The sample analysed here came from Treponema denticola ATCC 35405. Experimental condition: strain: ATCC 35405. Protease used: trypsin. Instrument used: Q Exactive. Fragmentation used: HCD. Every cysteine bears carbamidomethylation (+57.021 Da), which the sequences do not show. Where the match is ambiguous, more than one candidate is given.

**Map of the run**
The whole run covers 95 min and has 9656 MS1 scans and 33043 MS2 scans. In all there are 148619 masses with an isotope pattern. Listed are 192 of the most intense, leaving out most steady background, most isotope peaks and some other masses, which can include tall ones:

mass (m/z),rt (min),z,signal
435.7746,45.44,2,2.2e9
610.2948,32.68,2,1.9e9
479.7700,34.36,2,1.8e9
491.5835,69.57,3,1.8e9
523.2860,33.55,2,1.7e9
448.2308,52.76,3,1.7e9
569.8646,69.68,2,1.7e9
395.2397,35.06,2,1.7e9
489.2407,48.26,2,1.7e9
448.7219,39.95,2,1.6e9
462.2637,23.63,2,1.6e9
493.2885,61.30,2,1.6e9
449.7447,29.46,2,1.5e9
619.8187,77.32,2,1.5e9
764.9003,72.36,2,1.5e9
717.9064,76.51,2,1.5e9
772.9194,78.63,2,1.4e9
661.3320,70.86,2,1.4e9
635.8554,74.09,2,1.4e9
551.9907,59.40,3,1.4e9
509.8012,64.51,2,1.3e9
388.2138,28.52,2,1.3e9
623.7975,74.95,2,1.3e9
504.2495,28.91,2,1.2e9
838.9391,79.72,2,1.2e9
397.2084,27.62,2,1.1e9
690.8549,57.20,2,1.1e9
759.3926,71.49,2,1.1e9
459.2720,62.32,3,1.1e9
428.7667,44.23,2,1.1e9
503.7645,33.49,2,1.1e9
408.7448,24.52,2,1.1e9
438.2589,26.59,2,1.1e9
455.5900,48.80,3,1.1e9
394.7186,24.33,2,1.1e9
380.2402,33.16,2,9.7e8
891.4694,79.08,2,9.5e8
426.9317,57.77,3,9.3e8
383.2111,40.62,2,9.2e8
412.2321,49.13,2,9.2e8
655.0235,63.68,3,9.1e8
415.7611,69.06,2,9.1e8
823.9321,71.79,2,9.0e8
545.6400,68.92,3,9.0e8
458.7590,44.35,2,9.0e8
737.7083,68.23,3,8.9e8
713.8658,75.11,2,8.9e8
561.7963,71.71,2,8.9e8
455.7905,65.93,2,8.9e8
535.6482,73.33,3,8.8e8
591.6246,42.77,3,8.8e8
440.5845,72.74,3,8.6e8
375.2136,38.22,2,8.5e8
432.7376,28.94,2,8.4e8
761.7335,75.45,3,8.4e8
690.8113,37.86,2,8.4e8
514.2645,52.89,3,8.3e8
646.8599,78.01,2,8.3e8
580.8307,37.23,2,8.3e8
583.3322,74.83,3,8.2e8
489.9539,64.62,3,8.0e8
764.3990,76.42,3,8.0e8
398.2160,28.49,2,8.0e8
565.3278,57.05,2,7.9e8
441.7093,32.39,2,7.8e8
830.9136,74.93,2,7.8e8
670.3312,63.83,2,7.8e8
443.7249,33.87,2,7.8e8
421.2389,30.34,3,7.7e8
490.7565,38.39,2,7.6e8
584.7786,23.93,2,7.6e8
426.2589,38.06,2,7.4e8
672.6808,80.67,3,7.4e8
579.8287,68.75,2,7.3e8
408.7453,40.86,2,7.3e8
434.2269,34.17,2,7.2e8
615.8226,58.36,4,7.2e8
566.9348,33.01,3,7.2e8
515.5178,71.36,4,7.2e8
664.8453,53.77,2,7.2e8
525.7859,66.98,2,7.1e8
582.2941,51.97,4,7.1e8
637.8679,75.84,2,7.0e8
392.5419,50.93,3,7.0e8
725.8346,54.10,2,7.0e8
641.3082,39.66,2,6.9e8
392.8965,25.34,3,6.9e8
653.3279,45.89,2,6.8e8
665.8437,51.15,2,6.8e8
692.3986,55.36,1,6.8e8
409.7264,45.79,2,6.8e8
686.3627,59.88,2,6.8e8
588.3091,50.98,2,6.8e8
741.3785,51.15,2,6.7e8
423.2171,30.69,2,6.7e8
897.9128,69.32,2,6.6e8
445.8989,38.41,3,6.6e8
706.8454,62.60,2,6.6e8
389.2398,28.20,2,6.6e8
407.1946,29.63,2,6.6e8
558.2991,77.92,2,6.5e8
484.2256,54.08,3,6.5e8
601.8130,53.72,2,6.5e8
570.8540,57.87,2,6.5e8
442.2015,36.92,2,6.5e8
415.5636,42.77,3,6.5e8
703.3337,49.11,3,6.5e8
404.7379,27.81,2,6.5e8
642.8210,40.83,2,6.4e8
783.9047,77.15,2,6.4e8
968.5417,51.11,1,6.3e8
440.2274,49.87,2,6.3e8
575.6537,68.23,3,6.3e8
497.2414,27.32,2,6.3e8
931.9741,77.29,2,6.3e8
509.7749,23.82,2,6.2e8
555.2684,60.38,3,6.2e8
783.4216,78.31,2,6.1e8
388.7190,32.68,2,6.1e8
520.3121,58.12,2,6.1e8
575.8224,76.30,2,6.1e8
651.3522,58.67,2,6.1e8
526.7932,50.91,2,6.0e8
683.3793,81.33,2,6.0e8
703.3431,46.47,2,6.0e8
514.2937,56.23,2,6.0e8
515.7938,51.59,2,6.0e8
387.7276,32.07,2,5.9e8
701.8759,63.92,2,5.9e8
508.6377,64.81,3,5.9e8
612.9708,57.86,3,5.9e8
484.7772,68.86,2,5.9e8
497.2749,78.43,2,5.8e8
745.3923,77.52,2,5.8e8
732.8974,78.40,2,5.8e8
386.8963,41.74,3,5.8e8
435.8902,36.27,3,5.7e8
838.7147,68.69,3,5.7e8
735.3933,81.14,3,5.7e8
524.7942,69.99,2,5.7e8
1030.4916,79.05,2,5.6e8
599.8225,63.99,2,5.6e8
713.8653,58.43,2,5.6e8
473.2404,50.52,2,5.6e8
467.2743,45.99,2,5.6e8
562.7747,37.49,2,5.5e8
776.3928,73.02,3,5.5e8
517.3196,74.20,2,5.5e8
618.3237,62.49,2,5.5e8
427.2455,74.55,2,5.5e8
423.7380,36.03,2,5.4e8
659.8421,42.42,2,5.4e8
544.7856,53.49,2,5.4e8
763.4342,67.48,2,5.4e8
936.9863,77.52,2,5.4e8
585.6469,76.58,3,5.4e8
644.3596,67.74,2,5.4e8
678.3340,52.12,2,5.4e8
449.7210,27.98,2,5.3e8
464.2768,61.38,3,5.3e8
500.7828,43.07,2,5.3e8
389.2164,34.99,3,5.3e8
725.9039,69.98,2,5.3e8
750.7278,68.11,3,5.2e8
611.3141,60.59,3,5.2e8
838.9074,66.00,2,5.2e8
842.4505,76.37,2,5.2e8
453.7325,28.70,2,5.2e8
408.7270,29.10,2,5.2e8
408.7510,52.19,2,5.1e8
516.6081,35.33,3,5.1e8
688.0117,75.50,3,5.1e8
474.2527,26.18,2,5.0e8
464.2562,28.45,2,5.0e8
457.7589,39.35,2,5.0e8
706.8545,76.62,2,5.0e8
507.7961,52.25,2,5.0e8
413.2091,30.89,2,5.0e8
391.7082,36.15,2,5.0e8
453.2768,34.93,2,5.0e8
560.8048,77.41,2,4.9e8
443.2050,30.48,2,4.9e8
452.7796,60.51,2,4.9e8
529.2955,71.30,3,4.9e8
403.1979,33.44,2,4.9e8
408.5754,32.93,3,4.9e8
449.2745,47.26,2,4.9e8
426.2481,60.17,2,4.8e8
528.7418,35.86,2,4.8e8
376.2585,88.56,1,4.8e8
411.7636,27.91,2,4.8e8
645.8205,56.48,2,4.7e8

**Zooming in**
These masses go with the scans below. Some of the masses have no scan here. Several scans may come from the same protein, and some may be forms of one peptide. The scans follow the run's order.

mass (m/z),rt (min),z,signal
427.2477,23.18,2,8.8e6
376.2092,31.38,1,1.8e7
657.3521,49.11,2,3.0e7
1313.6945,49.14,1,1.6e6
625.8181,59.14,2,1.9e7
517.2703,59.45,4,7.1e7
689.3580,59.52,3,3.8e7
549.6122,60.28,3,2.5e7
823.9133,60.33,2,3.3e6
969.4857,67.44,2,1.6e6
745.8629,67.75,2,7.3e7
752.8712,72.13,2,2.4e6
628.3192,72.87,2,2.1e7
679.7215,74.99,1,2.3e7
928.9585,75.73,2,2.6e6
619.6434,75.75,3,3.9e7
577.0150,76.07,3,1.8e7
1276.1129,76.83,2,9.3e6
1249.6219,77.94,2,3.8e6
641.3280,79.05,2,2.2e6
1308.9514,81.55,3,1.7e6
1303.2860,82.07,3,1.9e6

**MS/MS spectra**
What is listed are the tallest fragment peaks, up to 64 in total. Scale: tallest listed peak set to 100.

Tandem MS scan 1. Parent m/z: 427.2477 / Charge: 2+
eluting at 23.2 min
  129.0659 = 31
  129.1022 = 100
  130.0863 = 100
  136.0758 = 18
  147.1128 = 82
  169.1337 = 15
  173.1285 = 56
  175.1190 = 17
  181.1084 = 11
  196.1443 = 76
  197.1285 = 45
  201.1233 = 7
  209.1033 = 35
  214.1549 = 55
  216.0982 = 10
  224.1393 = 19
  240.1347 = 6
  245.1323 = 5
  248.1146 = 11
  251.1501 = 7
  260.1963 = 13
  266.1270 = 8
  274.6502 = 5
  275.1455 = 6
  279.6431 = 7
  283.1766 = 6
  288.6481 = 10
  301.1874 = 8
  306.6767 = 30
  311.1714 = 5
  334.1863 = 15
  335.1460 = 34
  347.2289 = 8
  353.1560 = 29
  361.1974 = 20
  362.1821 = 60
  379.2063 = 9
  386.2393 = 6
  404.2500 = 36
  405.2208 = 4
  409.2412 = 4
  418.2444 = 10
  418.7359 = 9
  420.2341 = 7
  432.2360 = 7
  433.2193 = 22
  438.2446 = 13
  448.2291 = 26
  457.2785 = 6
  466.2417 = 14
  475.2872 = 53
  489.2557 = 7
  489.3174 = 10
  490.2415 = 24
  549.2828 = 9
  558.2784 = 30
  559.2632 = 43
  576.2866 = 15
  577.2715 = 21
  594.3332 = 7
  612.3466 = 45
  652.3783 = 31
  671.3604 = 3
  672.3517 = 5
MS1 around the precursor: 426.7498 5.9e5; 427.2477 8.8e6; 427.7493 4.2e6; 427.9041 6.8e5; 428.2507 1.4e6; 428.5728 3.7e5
Matches:
1. QIHAGSIK [99%]
From: L-methionine gamma-lyase (megL, Q73KL7)
Labelled peaks: 147.1128 y1; 260.1963 y2; 347.2289 y3; 404.2500 y4; 475.2872 y5; 612.3466 y6; 306.6767 y6++; 379.2063 b3; 129.1022 y1-H2O; 130.0863 y1-NH3; 386.2393 y4-H2O; 457.2785 y5-H2O; 594.3332 y6-H2O; 224.1393 b2-H2O; 361.1974 b3-H2O; 362.1821 b3-NH3; 432.2360 b4-H2O; 433.2193 b4-NH3; 489.2557 b5-H2O; 490.2415 b5-NH3; 245.1323 b5-H2O++; 576.2866 b6-H2O; 577.2715 b6-NH3; 288.6481 b6-H2O++; 214.1549 a2; 418.2444 prec-H2O++; 418.7359 prec-NH3++; 129.0659 int(AG); 173.1285 int(SI-CO); 181.1084 int(HA-CO); 201.1233 int(SI); 209.1033 int(HA); 216.0982 int(AGS); 251.1501 int(IH); 266.1270 int(HAG); 353.1560 int(HAGS)

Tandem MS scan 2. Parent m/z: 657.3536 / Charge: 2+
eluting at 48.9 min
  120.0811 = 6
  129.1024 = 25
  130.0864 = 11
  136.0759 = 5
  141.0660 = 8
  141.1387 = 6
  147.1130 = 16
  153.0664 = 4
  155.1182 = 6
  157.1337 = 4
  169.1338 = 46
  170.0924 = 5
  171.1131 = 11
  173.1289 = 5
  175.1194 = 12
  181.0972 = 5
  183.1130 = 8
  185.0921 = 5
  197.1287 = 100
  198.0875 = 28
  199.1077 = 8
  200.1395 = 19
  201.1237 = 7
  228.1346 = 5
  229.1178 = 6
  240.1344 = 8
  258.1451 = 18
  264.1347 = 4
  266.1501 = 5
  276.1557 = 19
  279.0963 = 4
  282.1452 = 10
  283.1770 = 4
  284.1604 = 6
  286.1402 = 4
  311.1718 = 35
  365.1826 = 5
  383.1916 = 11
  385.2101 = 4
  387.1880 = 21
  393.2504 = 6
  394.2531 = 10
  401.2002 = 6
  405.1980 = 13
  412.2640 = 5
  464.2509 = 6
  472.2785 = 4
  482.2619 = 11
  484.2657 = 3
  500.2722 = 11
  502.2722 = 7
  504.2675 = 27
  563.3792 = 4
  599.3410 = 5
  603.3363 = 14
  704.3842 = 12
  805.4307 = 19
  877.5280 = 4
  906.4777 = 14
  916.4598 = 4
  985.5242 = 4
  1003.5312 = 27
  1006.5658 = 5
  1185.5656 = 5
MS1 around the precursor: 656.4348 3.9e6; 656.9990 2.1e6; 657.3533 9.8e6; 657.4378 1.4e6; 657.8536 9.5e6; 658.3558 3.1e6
Matches:
1. [Delta:H(2)C(2)]-LGNPTTTVVEEK [85%]
From: L-methionine gamma-lyase (megL, Q73KL7)
Labelled peaks: 147.1130 y1; 276.1557 y2; 405.1980 y3; 504.2675 y4; 603.3363 y5; 704.3842 y6; 805.4307 y7; 906.4777 y8; 1003.5312 y9; 502.2722 y9++; 197.1287 b2; 311.1718 b3; 129.1024 y1-H2O; 130.0864 y1-NH3; 258.1451 y2-H2O; 387.1880 y3-H2O; 985.5242 y9-H2O; 169.1338 a2; 283.1770 a3; 171.1131 int(PT-CO); 173.1289 int(TV-CO); 181.0972 int(PT-H2O); 183.1130 int(TV-H2O); 199.1077 int(PT); 201.1237 int(TV); 229.1178 int(VE); 401.2002 int(PTTT); 500.2722 int(PTTTV); 599.3410 int(PTTTVV)

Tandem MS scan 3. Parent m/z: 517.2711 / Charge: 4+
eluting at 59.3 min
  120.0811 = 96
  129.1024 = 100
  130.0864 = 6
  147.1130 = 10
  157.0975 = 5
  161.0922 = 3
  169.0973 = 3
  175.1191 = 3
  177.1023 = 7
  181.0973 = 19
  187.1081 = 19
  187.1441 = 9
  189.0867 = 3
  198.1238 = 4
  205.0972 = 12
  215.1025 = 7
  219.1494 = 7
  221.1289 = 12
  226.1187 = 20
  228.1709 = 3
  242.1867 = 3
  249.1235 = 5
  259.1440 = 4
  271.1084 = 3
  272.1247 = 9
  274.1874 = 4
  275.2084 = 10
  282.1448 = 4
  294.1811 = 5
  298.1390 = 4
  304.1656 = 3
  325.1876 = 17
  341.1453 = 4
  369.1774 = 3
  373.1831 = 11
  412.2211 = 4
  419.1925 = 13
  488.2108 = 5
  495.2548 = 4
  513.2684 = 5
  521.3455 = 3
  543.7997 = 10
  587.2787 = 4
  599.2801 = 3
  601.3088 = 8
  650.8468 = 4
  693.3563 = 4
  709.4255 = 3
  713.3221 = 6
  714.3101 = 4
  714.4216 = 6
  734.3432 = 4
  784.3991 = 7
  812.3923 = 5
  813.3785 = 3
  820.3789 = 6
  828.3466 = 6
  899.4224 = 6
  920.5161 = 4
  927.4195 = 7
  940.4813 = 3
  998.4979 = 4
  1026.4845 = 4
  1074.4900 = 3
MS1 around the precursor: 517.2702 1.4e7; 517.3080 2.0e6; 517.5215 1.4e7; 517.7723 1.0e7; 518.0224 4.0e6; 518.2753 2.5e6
Matches:
1. FGVDVTFVDTRDPENVKK [99%]
From: L-methionine gamma-lyase (megL, Q73KL7)
Labelled peaks: 147.1130 y1; 275.2084 y2; 714.4216 y6; 543.7997 y9++; 601.3088 y10++; 650.8468 y11++; 205.0972 b2; 304.1656 b3; 419.1925 b4; 129.1024 y1-H2O; 130.0864 y1-NH3; 177.1023 a2; 272.1247 int(GVD); 341.1453 int(PEN); 373.1831 int(DTR); 488.2108 int(DTRD); 120.0811 imm F

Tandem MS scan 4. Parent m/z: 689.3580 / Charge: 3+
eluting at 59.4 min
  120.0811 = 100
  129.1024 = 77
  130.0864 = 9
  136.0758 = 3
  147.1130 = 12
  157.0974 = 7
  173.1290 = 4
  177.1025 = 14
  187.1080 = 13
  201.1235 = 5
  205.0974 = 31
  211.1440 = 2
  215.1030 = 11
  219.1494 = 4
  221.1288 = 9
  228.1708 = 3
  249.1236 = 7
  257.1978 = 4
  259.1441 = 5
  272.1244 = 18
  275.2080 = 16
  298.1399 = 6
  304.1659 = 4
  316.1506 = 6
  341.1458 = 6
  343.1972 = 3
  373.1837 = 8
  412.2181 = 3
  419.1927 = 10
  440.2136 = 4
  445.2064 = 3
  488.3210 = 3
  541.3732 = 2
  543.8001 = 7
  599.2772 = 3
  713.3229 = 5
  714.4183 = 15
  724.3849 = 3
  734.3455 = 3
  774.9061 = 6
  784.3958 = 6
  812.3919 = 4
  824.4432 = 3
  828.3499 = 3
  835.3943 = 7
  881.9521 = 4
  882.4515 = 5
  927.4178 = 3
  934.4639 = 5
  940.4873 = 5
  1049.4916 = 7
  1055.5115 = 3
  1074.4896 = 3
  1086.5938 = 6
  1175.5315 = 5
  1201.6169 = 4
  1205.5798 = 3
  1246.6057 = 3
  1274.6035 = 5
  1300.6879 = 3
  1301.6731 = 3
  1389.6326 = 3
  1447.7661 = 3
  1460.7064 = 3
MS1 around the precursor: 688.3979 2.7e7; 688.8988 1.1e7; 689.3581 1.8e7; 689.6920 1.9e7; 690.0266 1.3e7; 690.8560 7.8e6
Same neutral mass as scan 3, at another charge and at about the same time. Recurring here: that scan's b2, b3, b4, y1, y2, y6 and y9++.
Matches:
1. FGVDVTFVDTRDPENVKK [99%]
From: L-methionine gamma-lyase (megL, Q73KL7)
Labelled peaks: 147.1130 y1; 275.2080 y2; 488.3210 y4; 714.4183 y6; 1086.5938 y9; 543.8001 y9++; 1201.6169 y10; 1300.6879 y11; 1447.7661 y12; 724.3849 y12++; 774.9061 y13++; 824.4432 y14++; 881.9521 y15++; 205.0974 b2; 304.1659 b3; 419.1927 b4; 129.1024 y1-H2O; 130.0864 y1-NH3; 257.1978 y2-H2O; 177.1025 a2; 157.0974 int(GV); 173.1290 int(VT-CO); 187.1080 int(VD-CO); 201.1235 int(VT); 215.1030 int(VD); 221.1288 int(TF-CO); 228.1708 int(VK); 249.1236 int(TF); 272.1244 int(GVD); 298.1399 int(DVT-H2O); 316.1506 int(DVT); 341.1458 int(PEN); 373.1837 int(DTR); 440.2136 int(PENV); 120.0811 imm F; 882.4515 y15++ 13C

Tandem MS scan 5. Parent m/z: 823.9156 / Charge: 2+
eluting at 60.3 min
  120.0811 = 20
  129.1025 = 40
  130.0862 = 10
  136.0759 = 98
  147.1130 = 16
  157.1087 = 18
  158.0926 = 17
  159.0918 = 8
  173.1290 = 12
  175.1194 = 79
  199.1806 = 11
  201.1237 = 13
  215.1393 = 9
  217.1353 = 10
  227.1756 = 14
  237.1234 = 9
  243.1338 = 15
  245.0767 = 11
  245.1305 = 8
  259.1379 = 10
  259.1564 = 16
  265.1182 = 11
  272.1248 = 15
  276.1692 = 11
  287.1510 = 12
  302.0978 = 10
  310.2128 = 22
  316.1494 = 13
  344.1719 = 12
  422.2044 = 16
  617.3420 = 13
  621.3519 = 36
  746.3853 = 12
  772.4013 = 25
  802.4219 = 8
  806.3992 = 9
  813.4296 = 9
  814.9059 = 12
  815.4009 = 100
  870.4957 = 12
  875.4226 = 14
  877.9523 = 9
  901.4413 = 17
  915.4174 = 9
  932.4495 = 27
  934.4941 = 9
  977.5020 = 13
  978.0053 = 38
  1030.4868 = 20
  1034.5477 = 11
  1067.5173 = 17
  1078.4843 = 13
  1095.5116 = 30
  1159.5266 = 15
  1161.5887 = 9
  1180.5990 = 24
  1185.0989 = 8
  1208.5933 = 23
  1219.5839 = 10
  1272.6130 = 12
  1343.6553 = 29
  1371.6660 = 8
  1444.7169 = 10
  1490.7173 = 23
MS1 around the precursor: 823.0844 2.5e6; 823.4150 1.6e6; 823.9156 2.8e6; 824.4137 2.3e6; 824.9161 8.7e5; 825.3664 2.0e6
Matches:
1. RFALEEEGYIYTR [99%]
From: L-methionine gamma-lyase (megL, Q73KL7)
Labelled peaks: 175.1194 y1; 276.1692 y2; 772.4013 y6; 901.4413 y7; 1030.4868 y8; 1159.5266 y9; 1272.6130 y10; 1343.6553 y11; 1490.7173 y12; 617.3420 b5; 746.3853 b6; 875.4226 b7; 932.4495 b8; 1095.5116 b9; 1208.5933 b10; 1371.6660 b11; 157.1087 y1-H2O; 158.0926 y1-NH3; 259.1379 y2-NH3; 422.2044 y3-NH3; 287.1510 b2-NH3; 915.4174 b8-NH3; 1078.4843 b9-NH3; 1067.5173 a9; 1180.5990 a10; 814.9059 prec-H2O++; 815.4009 prec-NH3++; 215.1393 int(LE-CO); 237.1234 int(YT-CO); 243.1338 int(LE); 265.1182 int(YT); 120.0811 imm F; 136.0759 imm Y

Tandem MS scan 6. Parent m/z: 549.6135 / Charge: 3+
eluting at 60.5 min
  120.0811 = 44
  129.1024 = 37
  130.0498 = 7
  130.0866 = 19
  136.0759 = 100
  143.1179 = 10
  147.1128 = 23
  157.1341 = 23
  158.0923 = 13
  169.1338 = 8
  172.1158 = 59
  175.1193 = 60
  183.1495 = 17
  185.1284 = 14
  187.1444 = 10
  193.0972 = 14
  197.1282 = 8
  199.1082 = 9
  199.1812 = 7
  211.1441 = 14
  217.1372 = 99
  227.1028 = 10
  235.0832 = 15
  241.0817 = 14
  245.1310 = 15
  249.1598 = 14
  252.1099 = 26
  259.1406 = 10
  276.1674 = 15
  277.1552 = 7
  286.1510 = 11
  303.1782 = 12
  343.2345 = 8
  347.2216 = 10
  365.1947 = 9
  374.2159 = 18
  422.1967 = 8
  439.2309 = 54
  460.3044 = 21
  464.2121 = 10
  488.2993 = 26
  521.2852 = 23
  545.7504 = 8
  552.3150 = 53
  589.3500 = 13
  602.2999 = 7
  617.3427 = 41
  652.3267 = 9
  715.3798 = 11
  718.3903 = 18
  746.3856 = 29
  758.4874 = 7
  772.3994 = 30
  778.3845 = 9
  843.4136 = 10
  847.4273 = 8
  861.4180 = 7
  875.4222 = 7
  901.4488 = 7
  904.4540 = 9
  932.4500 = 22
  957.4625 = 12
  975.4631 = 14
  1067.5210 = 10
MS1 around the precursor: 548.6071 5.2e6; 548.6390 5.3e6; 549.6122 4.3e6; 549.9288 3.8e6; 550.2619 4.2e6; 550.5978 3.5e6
Same neutral mass as scan 5, in a different charge state and at about the same time. Shared peaks include that scan's b5, b6, b7, b8, y1, y2, y6 and y7.
Matches:
1. RFALEEEGYIYTR [99%]
From: L-methionine gamma-lyase (megL, Q73KL7)
Labelled peaks: 175.1193 y1; 276.1674 y2; 439.2309 y3; 552.3150 y4; 715.3798 y5; 772.3994 y6; 901.4488 y7; 488.2993 b4; 617.3427 b5; 746.3856 b6; 875.4222 b7; 932.4500 b8; 158.0923 y1-NH3; 259.1406 y2-NH3; 347.2216 a3; 460.3044 a4; 589.3500 a5; 718.3903 a6; 847.4273 a7; 904.4540 a8; 157.1341 int(AL-CO); 185.1284 int(AL); 249.1598 int(YI-CO); 277.1552 int(YI); 120.0811 imm F; 136.0759 imm Y

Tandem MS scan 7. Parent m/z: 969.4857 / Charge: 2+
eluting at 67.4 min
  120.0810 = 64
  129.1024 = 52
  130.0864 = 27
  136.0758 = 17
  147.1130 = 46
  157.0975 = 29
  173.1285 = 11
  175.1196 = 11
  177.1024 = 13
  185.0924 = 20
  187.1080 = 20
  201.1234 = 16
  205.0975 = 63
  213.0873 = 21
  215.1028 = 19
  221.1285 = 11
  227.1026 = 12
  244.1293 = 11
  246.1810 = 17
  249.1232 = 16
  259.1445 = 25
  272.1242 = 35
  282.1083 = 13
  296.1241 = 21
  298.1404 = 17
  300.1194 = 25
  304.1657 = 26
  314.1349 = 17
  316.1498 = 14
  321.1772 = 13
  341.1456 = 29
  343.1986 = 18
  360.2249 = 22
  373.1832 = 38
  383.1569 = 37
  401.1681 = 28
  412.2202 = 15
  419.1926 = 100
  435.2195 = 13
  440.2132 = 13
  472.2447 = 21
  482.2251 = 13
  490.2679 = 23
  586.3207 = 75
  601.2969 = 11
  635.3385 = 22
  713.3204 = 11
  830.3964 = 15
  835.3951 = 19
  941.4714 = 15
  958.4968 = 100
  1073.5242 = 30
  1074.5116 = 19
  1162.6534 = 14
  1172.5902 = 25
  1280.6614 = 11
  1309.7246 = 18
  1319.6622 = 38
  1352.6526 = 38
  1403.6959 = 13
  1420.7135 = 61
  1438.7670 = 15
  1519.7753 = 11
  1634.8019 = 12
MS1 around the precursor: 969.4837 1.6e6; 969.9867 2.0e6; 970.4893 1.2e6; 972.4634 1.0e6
Against scan 4, the neutral mass is about 128.10 Da lighter. Recurring here: that scan's b2, b3, b4 and y1. Moved by the same mass: scan 4's y4 to 360.2249 (y3 here), y6 to 586.3207 (y5 here), y9 to 958.4968 (y8 here), y10 to 1073.5242 (y9 here), y11 to 1172.5902 (y10 here).
Matches:
1. FGVDVTFVDTRDPENVK [99%]
From: L-methionine gamma-lyase (megL, Q73KL7)
Labelled peaks: 147.1130 y1; 246.1810 y2; 360.2249 y3; 586.3207 y5; 958.4968 y8; 1073.5242 y9; 1172.5902 y10; 1319.6622 y11; 1420.7135 y12; 1519.7753 y13; 1634.8019 y14; 205.0975 b2; 304.1657 b3; 419.1926 b4; 1352.6526 b12; 129.1024 y1-H2O; 130.0864 y1-NH3; 343.1986 y3-NH3; 472.2447 y4-NH3; 941.4714 y8-NH3; 601.2969 b6-H2O; 177.1024 a2; 157.0975 int(GV); 173.1285 int(VT-CO); 185.0924 int(DP-CO); 187.1080 int(VD-CO); 201.1234 int(VT); 213.0873 int(DP); 215.1028 int(VD); 221.1285 int(TF-CO); 227.1026 int(PE); 249.1232 int(TF); 272.1242 int(GVD); 298.1404 int(DVT-H2O); 316.1498 int(DVT); 341.1456 int(PEN); 373.1832 int(DTR); 440.2132 int(PENV); 120.0810 imm F

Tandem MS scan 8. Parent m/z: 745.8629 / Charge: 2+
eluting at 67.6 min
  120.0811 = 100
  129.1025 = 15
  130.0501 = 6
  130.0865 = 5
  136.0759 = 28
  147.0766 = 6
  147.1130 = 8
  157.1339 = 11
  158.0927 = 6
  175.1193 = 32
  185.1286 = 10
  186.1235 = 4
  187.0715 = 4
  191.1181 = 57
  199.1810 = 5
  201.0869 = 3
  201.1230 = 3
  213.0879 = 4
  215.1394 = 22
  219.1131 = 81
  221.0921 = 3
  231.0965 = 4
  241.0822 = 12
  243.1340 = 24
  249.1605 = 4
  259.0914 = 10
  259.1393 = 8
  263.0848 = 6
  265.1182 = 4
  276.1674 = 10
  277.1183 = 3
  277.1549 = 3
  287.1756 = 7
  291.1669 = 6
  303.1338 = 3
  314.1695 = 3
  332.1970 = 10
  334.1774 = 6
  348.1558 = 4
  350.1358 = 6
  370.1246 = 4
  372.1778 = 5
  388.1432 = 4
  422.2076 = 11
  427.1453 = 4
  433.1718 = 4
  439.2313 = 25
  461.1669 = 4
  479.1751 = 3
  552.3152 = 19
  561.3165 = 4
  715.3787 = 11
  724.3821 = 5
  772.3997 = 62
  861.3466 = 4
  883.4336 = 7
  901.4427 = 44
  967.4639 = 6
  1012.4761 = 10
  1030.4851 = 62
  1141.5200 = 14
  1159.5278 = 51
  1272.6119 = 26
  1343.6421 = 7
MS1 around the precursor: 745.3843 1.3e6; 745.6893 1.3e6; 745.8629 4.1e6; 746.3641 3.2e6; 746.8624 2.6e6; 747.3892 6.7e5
Compared with scan 5, this peptide measures about 156.11 Da lighter. Recurring here: scan 5's y1, y2, y6, y7, y8, y9, y10 and y11.
Matches:
1. FALEEEGYIYTR [99%]
From: L-methionine gamma-lyase (megL, Q73KL7)
Labelled peaks: 175.1193 y1; 276.1674 y2; 439.2313 y3; 552.3152 y4; 715.3787 y5; 772.3997 y6; 901.4427 y7; 1030.4851 y8; 1159.5278 y9; 1272.6119 y10; 1343.6421 y11; 219.1131 b2; 332.1970 b3; 158.0927 y1-NH3; 259.1393 y2-NH3; 422.2076 y3-NH3; 883.4336 y7-H2O; 1012.4761 y8-H2O; 1141.5200 y9-H2O; 191.1181 a2; 157.1339 int(AL-CO); 185.1286 int(AL); 187.0715 int(EG); 215.1394 int(LE-CO); 221.0921 int(GY); 231.0965 int(EE-CO); 241.0822 int(EE-H2O); 243.1340 int(LE); 249.1605 int(YI-CO); 259.0914 int(EE); 265.1182 int(YT); 277.1549 int(YI); 314.1695 int(ALE); 334.1774 int(GYI); 350.1358 int(EGY); 372.1778 int(LEE); 479.1751 int(EEGY); 120.0811 imm F; 136.0759 imm Y

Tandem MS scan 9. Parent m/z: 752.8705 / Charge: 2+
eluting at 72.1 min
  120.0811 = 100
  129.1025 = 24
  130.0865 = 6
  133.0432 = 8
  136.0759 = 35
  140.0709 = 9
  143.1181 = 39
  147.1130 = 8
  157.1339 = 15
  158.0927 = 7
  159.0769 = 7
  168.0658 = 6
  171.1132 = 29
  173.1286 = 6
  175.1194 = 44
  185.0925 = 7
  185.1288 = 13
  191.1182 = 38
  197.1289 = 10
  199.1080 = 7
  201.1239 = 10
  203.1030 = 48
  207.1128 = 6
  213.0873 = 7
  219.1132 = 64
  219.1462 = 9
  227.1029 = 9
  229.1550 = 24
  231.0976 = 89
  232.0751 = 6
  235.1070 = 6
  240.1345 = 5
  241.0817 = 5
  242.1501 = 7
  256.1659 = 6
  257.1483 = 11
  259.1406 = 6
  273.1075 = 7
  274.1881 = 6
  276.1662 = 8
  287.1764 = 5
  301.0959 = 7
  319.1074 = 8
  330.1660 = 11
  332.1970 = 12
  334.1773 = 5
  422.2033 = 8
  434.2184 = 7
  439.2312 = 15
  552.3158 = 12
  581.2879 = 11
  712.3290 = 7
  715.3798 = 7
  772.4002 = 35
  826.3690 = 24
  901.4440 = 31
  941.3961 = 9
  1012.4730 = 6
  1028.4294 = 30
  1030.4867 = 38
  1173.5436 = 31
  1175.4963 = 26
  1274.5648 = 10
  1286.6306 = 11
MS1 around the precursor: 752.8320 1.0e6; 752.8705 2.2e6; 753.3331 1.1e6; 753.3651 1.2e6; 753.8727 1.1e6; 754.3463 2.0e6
Relative to scan 8, this peptide measures about 14.02 Da heavier. The peaks in common include scan 8's y1, y2, y3, y4, y5, y6, y7 and y8. Shifted by that mass: scan 8's y9 to 1173.5436, y10 to 1286.6306.
Matches:
1. FALE[Methyl]EEGYIYTR [90%]
From: L-methionine gamma-lyase (megL, Q73KL7)
Labelled peaks: 175.1194 y1; 276.1662 y2; 439.2312 y3; 552.3158 y4; 715.3798 y5; 772.4002 y6; 901.4440 y7; 1030.4867 y8; 1173.5436 y9; 1286.6306 y10; 219.1132 b2; 332.1970 b3; 158.0927 y1-NH3; 259.1406 y2-NH3; 422.2033 y3-NH3; 1012.4730 y8-H2O; 191.1182 a2; 157.1339 int(AL-CO); 185.1288 int(AL); 229.1550 int(LE[Methyl]-CO); 257.1483 int(LE[Methyl]); 273.1075 int(E[Methyl]E); 334.1773 int(GYI); 120.0811 imm F; 136.0759 imm Y

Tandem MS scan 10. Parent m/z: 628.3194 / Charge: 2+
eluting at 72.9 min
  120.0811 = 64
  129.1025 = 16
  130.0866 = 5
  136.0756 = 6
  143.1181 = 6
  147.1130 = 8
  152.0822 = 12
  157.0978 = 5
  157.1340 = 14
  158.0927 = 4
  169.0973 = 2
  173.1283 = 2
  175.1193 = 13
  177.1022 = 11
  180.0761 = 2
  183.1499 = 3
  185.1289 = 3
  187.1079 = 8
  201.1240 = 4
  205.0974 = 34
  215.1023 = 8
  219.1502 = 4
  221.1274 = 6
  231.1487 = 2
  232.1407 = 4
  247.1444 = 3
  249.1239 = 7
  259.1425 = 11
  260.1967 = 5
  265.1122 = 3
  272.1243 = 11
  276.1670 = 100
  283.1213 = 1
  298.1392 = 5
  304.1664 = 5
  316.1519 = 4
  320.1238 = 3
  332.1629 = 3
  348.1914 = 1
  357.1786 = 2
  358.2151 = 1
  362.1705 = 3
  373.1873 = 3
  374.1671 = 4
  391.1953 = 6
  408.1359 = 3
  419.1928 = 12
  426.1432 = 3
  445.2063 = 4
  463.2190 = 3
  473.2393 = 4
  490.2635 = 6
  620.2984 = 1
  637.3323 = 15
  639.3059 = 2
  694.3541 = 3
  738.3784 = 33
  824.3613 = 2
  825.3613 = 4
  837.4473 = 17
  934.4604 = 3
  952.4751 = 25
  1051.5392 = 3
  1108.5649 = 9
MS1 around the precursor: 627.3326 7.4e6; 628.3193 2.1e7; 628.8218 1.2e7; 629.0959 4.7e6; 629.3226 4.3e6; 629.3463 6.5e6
Compared with scan 7, the neutral mass is about 682.33 Da lighter. The peaks in common include that scan's b2, b3 and b4. Moved by the same mass: that scan's y8 to 276.1670 (y2 here), y9 to 391.1953 (y3 here), y10 to 490.2635 (y4 here), y11 to 637.3323 (y5 here), y12 to 738.3784 (y6 here).
Matches:
1. FGVDVTFVDTR [99%]
From: L-methionine gamma-lyase (megL, Q73KL7)
Labelled peaks: 175.1193 y1; 276.1670 y2; 391.1953 y3; 490.2635 y4; 637.3323 y5; 738.3784 y6; 837.4473 y7; 952.4751 y8; 1051.5392 y9; 1108.5649 y10; 205.0974 b2; 304.1664 b3; 419.1928 b4; 158.0927 y1-NH3; 259.1425 y2-NH3; 373.1873 y3-H2O; 374.1671 y3-NH3; 473.2393 y4-NH3; 620.2984 y5-NH3; 934.4604 y8-H2O; 177.1022 a2; 129.1025 int(GV-CO); 157.0978 int(GV); 173.1283 int(VT-CO); 187.1079 int(VD-CO); 201.1240 int(VT); 215.1023 int(VD); 219.1502 int(FV-CO); 221.1274 int(TF-CO); 247.1444 int(FV); 249.1239 int(TF); 272.1243 int(GVD); 298.1392 int(DVT-H2O); 316.1519 int(DVT); 348.1914 int(VTF); 362.1705 int(FVD); 463.2190 int(DVTF); 120.0811 imm F

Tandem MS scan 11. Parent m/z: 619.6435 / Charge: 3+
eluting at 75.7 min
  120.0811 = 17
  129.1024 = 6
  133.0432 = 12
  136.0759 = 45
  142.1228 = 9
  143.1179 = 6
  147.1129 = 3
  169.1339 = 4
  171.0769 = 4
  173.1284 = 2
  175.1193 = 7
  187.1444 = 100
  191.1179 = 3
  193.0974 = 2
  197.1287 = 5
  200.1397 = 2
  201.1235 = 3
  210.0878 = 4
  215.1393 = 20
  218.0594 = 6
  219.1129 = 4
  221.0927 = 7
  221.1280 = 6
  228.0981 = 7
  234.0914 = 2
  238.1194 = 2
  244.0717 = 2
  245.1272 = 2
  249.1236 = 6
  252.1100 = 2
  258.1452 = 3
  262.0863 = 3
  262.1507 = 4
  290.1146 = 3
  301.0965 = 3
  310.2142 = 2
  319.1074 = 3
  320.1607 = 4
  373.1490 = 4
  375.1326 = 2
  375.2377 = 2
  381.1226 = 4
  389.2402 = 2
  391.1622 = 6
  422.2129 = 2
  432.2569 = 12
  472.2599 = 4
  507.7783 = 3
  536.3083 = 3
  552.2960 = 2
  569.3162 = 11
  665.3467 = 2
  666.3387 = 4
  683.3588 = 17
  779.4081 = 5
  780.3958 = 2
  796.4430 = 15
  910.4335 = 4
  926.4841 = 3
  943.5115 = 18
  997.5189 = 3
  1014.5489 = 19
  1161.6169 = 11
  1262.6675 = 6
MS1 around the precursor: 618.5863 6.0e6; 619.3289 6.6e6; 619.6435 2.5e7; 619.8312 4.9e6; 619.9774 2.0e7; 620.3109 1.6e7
Matches:
1. TLYGCTFAFLNHGLSR [99%]
From: L-methionine gamma-lyase (megL, Q73KL7)
Labelled peaks: 175.1193 y1; 262.1507 y2; 375.2377 y3; 432.2569 y4; 569.3162 y5; 683.3588 y6; 796.4430 y7; 943.5115 y8; 472.2599 y8++; 1014.5489 y9; 507.7783 y9++; 1161.6169 y10; 1262.6675 y11; 215.1393 b2; 245.1272 y2-NH3; 665.3467 y6-H2O; 666.3387 y6-NH3; 926.4841 y8-NH3; 997.5189 y9-NH3; 197.1287 b2-H2O; 187.1444 a2; 173.1284 int(LS-CO); 191.1179 int(FA-CO); 193.0974 int(YG-CO); 201.1235 int(LS); 218.0594 int(GC); 219.1129 int(FA); 221.0927 int(YG); 221.1280 int(TF-CO); 234.0914 int(CT-CO); 249.1236 int(TF); 252.1100 int(NH); 258.1452 int(GLS); 262.0863 int(CT); 301.0965 int(GCT-H2O); 319.1074 int(GCT); 320.1607 int(TFA); 381.1226 int(YGC); 422.2129 int(LNHG); 120.0811 imm F; 133.0432 imm C(cam); 136.0759 imm Y

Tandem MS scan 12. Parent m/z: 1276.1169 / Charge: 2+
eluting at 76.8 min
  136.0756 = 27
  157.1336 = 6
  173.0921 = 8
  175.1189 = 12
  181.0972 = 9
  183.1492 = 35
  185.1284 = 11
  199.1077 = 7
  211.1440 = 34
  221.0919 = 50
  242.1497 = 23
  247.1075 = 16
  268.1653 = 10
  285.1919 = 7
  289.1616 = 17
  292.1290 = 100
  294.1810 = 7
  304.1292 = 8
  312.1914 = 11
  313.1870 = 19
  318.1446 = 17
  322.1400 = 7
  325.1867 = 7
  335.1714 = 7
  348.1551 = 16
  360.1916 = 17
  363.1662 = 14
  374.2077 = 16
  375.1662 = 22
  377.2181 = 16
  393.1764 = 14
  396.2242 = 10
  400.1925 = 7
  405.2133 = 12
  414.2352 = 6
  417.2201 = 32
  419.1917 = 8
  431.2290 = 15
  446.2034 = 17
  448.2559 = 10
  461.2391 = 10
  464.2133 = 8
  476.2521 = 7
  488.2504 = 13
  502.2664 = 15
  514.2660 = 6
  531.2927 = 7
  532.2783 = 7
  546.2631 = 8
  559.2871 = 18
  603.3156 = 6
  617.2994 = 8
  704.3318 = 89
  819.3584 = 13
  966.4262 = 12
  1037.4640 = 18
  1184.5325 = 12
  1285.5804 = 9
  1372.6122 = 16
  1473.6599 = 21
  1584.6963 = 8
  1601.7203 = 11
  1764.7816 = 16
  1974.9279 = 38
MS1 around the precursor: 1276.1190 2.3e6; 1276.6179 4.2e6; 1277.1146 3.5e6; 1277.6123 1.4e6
Matches:
1. YGALATPIYQTSTFAFDSAEQGGR [99%]
From: L-methionine gamma-lyase (megL, Q73KL7)
Labelled peaks: 175.1189 y1; 289.1616 y3; 417.2201 y4; 546.2631 y5; 617.2994 y6; 704.3318 y7; 819.3584 y8; 966.4262 y9; 1037.4640 y10; 1184.5325 y11; 1285.5804 y12; 1372.6122 y13; 1473.6599 y14; 1601.7203 y15; 1764.7816 y16; 1974.9279 y18; 221.0919 b2; 292.1290 b3; 405.2133 b4; 476.2521 b5; 400.1925 y4-NH3; 1584.6963 y15-NH3; 559.2871 b6-H2O; 377.2181 a4; 448.2559 a5; 157.1336 int(AL-CO); 173.0921 int(AT); 181.0972 int(TP-H2O); 183.1492 int(PI-CO); 185.1284 int(AL); 199.1077 int(TP); 211.1440 int(PI); 242.1497 int(GAL); 294.1810 int(TPI-H2O); 312.1914 int(TPI); 313.1870 int(GALA); 374.2077 int(PIY); 375.1662 int(YQT-H2O); 393.1764 int(YQT); 502.2664 int(PIYQ); 603.3156 int(PIYQT); 136.0756 imm Y

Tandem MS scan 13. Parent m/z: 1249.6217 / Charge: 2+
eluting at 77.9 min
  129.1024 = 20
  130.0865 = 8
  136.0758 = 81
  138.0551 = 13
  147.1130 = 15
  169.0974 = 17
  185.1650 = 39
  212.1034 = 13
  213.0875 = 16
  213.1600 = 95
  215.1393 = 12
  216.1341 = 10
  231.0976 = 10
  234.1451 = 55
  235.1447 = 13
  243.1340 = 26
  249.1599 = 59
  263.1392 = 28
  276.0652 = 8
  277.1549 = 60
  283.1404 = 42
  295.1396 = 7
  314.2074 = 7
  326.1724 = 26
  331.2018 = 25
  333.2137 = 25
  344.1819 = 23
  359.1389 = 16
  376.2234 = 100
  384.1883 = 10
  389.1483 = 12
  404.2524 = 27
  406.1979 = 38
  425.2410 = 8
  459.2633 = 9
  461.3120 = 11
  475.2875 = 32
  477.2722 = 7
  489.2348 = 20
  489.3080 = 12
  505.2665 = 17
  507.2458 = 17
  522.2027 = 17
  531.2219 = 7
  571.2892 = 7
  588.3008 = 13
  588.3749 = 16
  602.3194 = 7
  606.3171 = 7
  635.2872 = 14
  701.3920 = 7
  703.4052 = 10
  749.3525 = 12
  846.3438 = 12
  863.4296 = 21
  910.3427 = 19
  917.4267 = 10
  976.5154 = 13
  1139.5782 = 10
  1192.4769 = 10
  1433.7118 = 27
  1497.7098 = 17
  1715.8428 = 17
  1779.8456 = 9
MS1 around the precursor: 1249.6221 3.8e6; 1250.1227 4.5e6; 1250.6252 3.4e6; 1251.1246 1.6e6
Matches:
1. IVYLETPANPNM[Oxidation]YLCDIAAVSK [99%]
From: L-methionine gamma-lyase (megL, Q73KL7)
Labelled peaks: 147.1130 y1; 234.1451 y2; 333.2137 y3; 404.2524 y4; 475.2875 y5; 588.3749 y6; 703.4052 y7; 863.4296 y8; 976.5154 y9; 1139.5782 y10; 1497.7098 y13; 749.3525 y13++; 1779.8456 y16; 213.1600 b2; 376.2234 b3; 489.3080 b4; 129.1024 y1-H2O; 130.0865 y1-NH3; 216.1341 y2-H2O; 1433.7118 y13-CH4SO; 1715.8428 y16-CH4SO; 701.3920 b6-H2O; 185.1650 a2; 461.3120 a4; 169.0974 int(PA); 212.1034 int(NP); 213.0875 int(ET-H2O); 215.1393 int(LE-CO); 231.0976 int(ET); 235.1447 int(VY-CO); 243.1340 int(LE); 249.1599 int(YL-CO); 263.1392 int(VY); 276.0652 int(CD); 277.1549 int(YL); 283.1404 int(PAN); 326.1724 int(LET-H2O); 344.1819 int(LET); 359.1389 int(PNM[Oxidation]); 384.1883 int(TPAN); 389.1483 int(LCD); 406.1979 int(YLE); 505.2665 int(VYLE); 507.2458 int(YLET); 522.2027 int(PNM[Oxidation]Y); 635.2872 int(PNM[Oxidation]YL); 136.0758 imm Y

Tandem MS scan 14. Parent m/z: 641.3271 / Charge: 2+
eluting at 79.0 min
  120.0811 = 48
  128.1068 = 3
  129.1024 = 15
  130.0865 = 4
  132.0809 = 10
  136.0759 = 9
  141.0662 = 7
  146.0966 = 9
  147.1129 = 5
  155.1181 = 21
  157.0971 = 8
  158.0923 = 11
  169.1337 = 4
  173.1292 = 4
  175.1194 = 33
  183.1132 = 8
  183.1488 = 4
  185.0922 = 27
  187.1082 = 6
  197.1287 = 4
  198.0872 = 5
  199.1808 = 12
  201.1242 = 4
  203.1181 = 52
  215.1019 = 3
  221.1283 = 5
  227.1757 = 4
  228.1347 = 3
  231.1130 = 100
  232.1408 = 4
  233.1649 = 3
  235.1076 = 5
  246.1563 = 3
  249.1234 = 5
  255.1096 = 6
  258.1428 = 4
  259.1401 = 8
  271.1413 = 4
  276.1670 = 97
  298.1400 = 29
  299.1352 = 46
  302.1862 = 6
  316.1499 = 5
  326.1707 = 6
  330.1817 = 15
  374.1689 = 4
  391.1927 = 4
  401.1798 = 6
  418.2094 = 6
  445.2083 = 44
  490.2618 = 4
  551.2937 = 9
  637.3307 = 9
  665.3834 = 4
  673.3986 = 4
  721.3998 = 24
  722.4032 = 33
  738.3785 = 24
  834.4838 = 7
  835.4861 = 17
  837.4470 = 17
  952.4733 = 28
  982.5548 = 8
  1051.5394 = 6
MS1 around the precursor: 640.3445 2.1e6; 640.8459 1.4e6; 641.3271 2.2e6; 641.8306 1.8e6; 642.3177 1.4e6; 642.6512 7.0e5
Compared with scan 10, the neutral mass is about 26.02 Da heavier. Shared peaks include scan 10's y2, y3, y4, y5, y6, y7, y8 and y9. Shifted by that mass: scan 10's b2 to 231.1130, b3 to 330.1817, b4 to 445.2083.
Matches:
1. [Delta:H(2)C(2)]-FGVDVTFVDTR [85%]
From: L-methionine gamma-lyase (megL, Q73KL7)
Labelled peaks: 175.1194 y1; 276.1670 y2; 391.1927 y3; 490.2618 y4; 637.3307 y5; 738.3785 y6; 837.4470 y7; 952.4733 y8; 1051.5394 y9; 231.1130 b2; 330.1817 b3; 445.2083 b4; 158.0923 y1-NH3; 259.1401 y2-NH3; 374.1689 y3-NH3; 146.0966 a1; 203.1181 a2; 302.1862 a3; 129.1024 int(GV-CO); 157.0971 int(GV); 173.1292 int(VT-CO); 183.1132 int(VT-H2O); 187.1082 int(VD-CO); 201.1242 int(VT); 215.1019 int(VD); 221.1283 int(TF-CO); 249.1234 int(TF); 298.1400 int(DVT-H2O); 316.1499 int(DVT); 120.0811 imm F

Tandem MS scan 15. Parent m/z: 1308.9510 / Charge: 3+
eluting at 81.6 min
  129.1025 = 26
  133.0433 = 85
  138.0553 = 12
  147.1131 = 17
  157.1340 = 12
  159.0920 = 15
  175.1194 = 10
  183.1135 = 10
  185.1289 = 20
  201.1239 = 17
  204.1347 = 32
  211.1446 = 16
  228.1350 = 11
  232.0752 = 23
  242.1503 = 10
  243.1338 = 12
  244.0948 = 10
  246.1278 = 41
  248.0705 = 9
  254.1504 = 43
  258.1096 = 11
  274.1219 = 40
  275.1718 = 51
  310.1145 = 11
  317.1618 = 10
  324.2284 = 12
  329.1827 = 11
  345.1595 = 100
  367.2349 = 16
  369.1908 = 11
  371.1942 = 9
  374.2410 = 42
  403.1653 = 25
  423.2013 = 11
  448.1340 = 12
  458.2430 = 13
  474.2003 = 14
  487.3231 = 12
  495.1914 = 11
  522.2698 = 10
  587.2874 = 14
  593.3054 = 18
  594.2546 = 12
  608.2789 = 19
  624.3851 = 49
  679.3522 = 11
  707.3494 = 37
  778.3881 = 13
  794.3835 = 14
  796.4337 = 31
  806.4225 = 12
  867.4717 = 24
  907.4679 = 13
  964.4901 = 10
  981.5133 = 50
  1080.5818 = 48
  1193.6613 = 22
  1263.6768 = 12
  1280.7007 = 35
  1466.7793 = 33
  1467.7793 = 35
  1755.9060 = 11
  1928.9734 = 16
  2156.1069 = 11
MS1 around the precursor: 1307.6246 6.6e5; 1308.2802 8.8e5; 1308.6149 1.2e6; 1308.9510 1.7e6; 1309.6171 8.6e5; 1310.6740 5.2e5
Matches:
1. LACLENGEACM[Oxidation]SASSGIGAVTSCIWSIVNAGDHIVAGK via the M+3 peak [80%]
2. LACLEN[Deamidated]GEACM[Oxidation]SASSGIGAVTSCIWSIVNAGDHIVAGK via the M+2 peak [10%]
A deamidated peptide is hard to tell from a heavier isotope of the unmodified one.
From: L-methionine gamma-lyase (megL, Q73KL7)
Labelled peaks, taking the likeliest candidate: 147.1131 y1; 204.1347 y2; 275.1718 y3; 374.2410 y4; 487.3231 y5; 624.3851 y6; 796.4337 y8; 867.4717 y9; 981.5133 y10; 1080.5818 y11; 1193.6613 y12; 1280.7007 y13; 1466.7793 y14; 964.4901 y18++; 185.1289 b2; 345.1595 b3; 458.2430 b4; 587.2874 b5; 129.1025 y1-H2O; 1263.6768 y13-NH3; 157.1340 a2; 317.1618 a3; 183.1135 int(VT-H2O); 201.1239 int(VT); 228.1350 int(GIG); 232.0752 int(AC); 242.1503 int(IGA); 243.1338 int(LE); 244.0948 int(EN); 246.1278 int(CL-CO); 248.0705 int(SC); 258.1096 int(GEA); 274.1219 int(CL); 310.1145 int(GDH); 329.1827 int(GAVT); 403.1653 int(CLE); 423.2013 int(GDHI); 474.2003 int(ACLE); 133.0433 imm C(cam); 159.0920 imm W; 1467.7793 y14 13C

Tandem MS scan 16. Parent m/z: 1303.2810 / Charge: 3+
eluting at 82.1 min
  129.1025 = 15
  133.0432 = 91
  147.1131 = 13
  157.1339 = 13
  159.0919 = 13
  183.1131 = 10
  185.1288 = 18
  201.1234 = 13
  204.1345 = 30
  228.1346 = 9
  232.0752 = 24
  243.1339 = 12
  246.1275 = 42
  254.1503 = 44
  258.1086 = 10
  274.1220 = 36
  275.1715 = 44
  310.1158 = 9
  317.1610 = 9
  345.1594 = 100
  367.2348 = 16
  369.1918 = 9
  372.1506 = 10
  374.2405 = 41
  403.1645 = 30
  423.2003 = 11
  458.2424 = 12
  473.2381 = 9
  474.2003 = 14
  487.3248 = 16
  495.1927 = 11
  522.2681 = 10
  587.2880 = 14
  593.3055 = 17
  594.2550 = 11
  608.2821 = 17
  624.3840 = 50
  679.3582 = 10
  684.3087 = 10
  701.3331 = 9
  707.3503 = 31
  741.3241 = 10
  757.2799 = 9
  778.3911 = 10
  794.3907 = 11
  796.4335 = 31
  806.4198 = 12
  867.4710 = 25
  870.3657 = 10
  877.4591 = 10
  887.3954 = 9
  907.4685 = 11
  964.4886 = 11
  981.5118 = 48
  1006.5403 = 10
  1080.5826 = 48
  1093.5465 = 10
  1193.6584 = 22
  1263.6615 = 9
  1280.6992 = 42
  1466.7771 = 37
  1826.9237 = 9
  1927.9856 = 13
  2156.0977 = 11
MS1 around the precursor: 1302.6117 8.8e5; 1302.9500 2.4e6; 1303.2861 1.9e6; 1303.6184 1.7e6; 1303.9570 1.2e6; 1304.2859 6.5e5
Matches:
1. LACLENGEACMSASSGIGAVTSCIWSIVNAGDHIVAGK via the M+2 peak [95%]
2. LACLEN[Deamidated]GEACMSASSGIGAVTSCIWSIVNAGDHIVAGK via the M+1 peak [5%]
A deamidated peptide is hard to tell from a heavier isotope of the unmodified one.
From: L-methionine gamma-lyase (megL, Q73KL7)
Labelled peaks, taking the likeliest candidate: 147.1131 y1; 204.1345 y2; 275.1715 y3; 374.2405 y4; 487.3248 y5; 624.3840 y6; 796.4335 y8; 867.4710 y9; 981.5118 y10; 1080.5826 y11; 1193.6584 y12; 1280.6992 y13; 1466.7771 y14; 1826.9237 y17; 1927.9856 y18; 964.4886 y18++; 185.1288 b2; 345.1594 b3; 458.2424 b4; 587.2880 b5; 701.3331 b6; 887.3954 b8; 129.1025 y1-H2O; 1263.6615 y13-NH3; 684.3087 b6-NH3; 741.3241 b7-NH3; 870.3657 b8-NH3; 157.1339 a2; 317.1610 a3; 183.1131 int(VT-H2O); 201.1234 int(VT); 228.1346 int(GIG); 232.0752 int(AC); 243.1339 int(LE); 246.1275 int(CL-CO); 258.1086 int(GEA); 274.1220 int(CL); 310.1158 int(GDH); 372.1506 int(NGEA); 403.1645 int(CLE); 423.2003 int(GDHI); 474.2003 int(ACLE); 133.0432 imm C(cam); 159.0919 imm W

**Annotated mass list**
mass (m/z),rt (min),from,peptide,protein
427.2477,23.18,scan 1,QIHAGSIK,megL
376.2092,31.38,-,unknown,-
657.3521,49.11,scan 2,[Delta:H(2)C(2)]-LGNPTTTVVEEK,megL
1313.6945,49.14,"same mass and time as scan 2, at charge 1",[Delta:H(2)C(2)]-LGNPTTTVVEEK,megL
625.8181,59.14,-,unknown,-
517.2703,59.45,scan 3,FGVDVTFVDTRDPENVKK,megL
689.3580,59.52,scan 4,FGVDVTFVDTRDPENVKK,megL
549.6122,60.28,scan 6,RFALEEEGYIYTR,megL
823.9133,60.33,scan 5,RFALEEEGYIYTR,megL
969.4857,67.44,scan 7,FGVDVTFVDTRDPENVK,megL
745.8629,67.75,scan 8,FALEEEGYIYTR,megL
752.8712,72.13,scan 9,FALE[Methyl]EEGYIYTR,megL
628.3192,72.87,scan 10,FGVDVTFVDTR,megL
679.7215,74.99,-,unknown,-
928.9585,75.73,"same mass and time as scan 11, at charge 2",TLYGCTFAFLNHGLSR,megL
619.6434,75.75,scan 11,TLYGCTFAFLNHGLSR,megL
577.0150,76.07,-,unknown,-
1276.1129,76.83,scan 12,YGALATPIYQTSTFAFDSAEQGGR,megL
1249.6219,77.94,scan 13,IVYLETPANPNM[Oxidation]YLCDIAAVSK,megL
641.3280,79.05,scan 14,[Delta:H(2)C(2)]-FGVDVTFVDTR,megL
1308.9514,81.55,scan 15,LACLENGEACM[Oxidation]SASSGIGAVTSCIWSIVNAGDHIVAGK via the M+3 peak (uncertain),megL
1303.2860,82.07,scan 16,LACLENGEACMSASSGIGAVTSCIWSIVNAGDHIVAGK via the M+2 peak,megL

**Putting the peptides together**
- Scans 1, 2, 3, 4, 5, 6, 7, 8, 9, 10, 11, 12, 13, 14, 15 and 16: 11 peptides of L-methionine gamma-lyase (megL, Q73KL7). These scans cover residues 15-22, 25-145 and 153-174 of its 401 residues.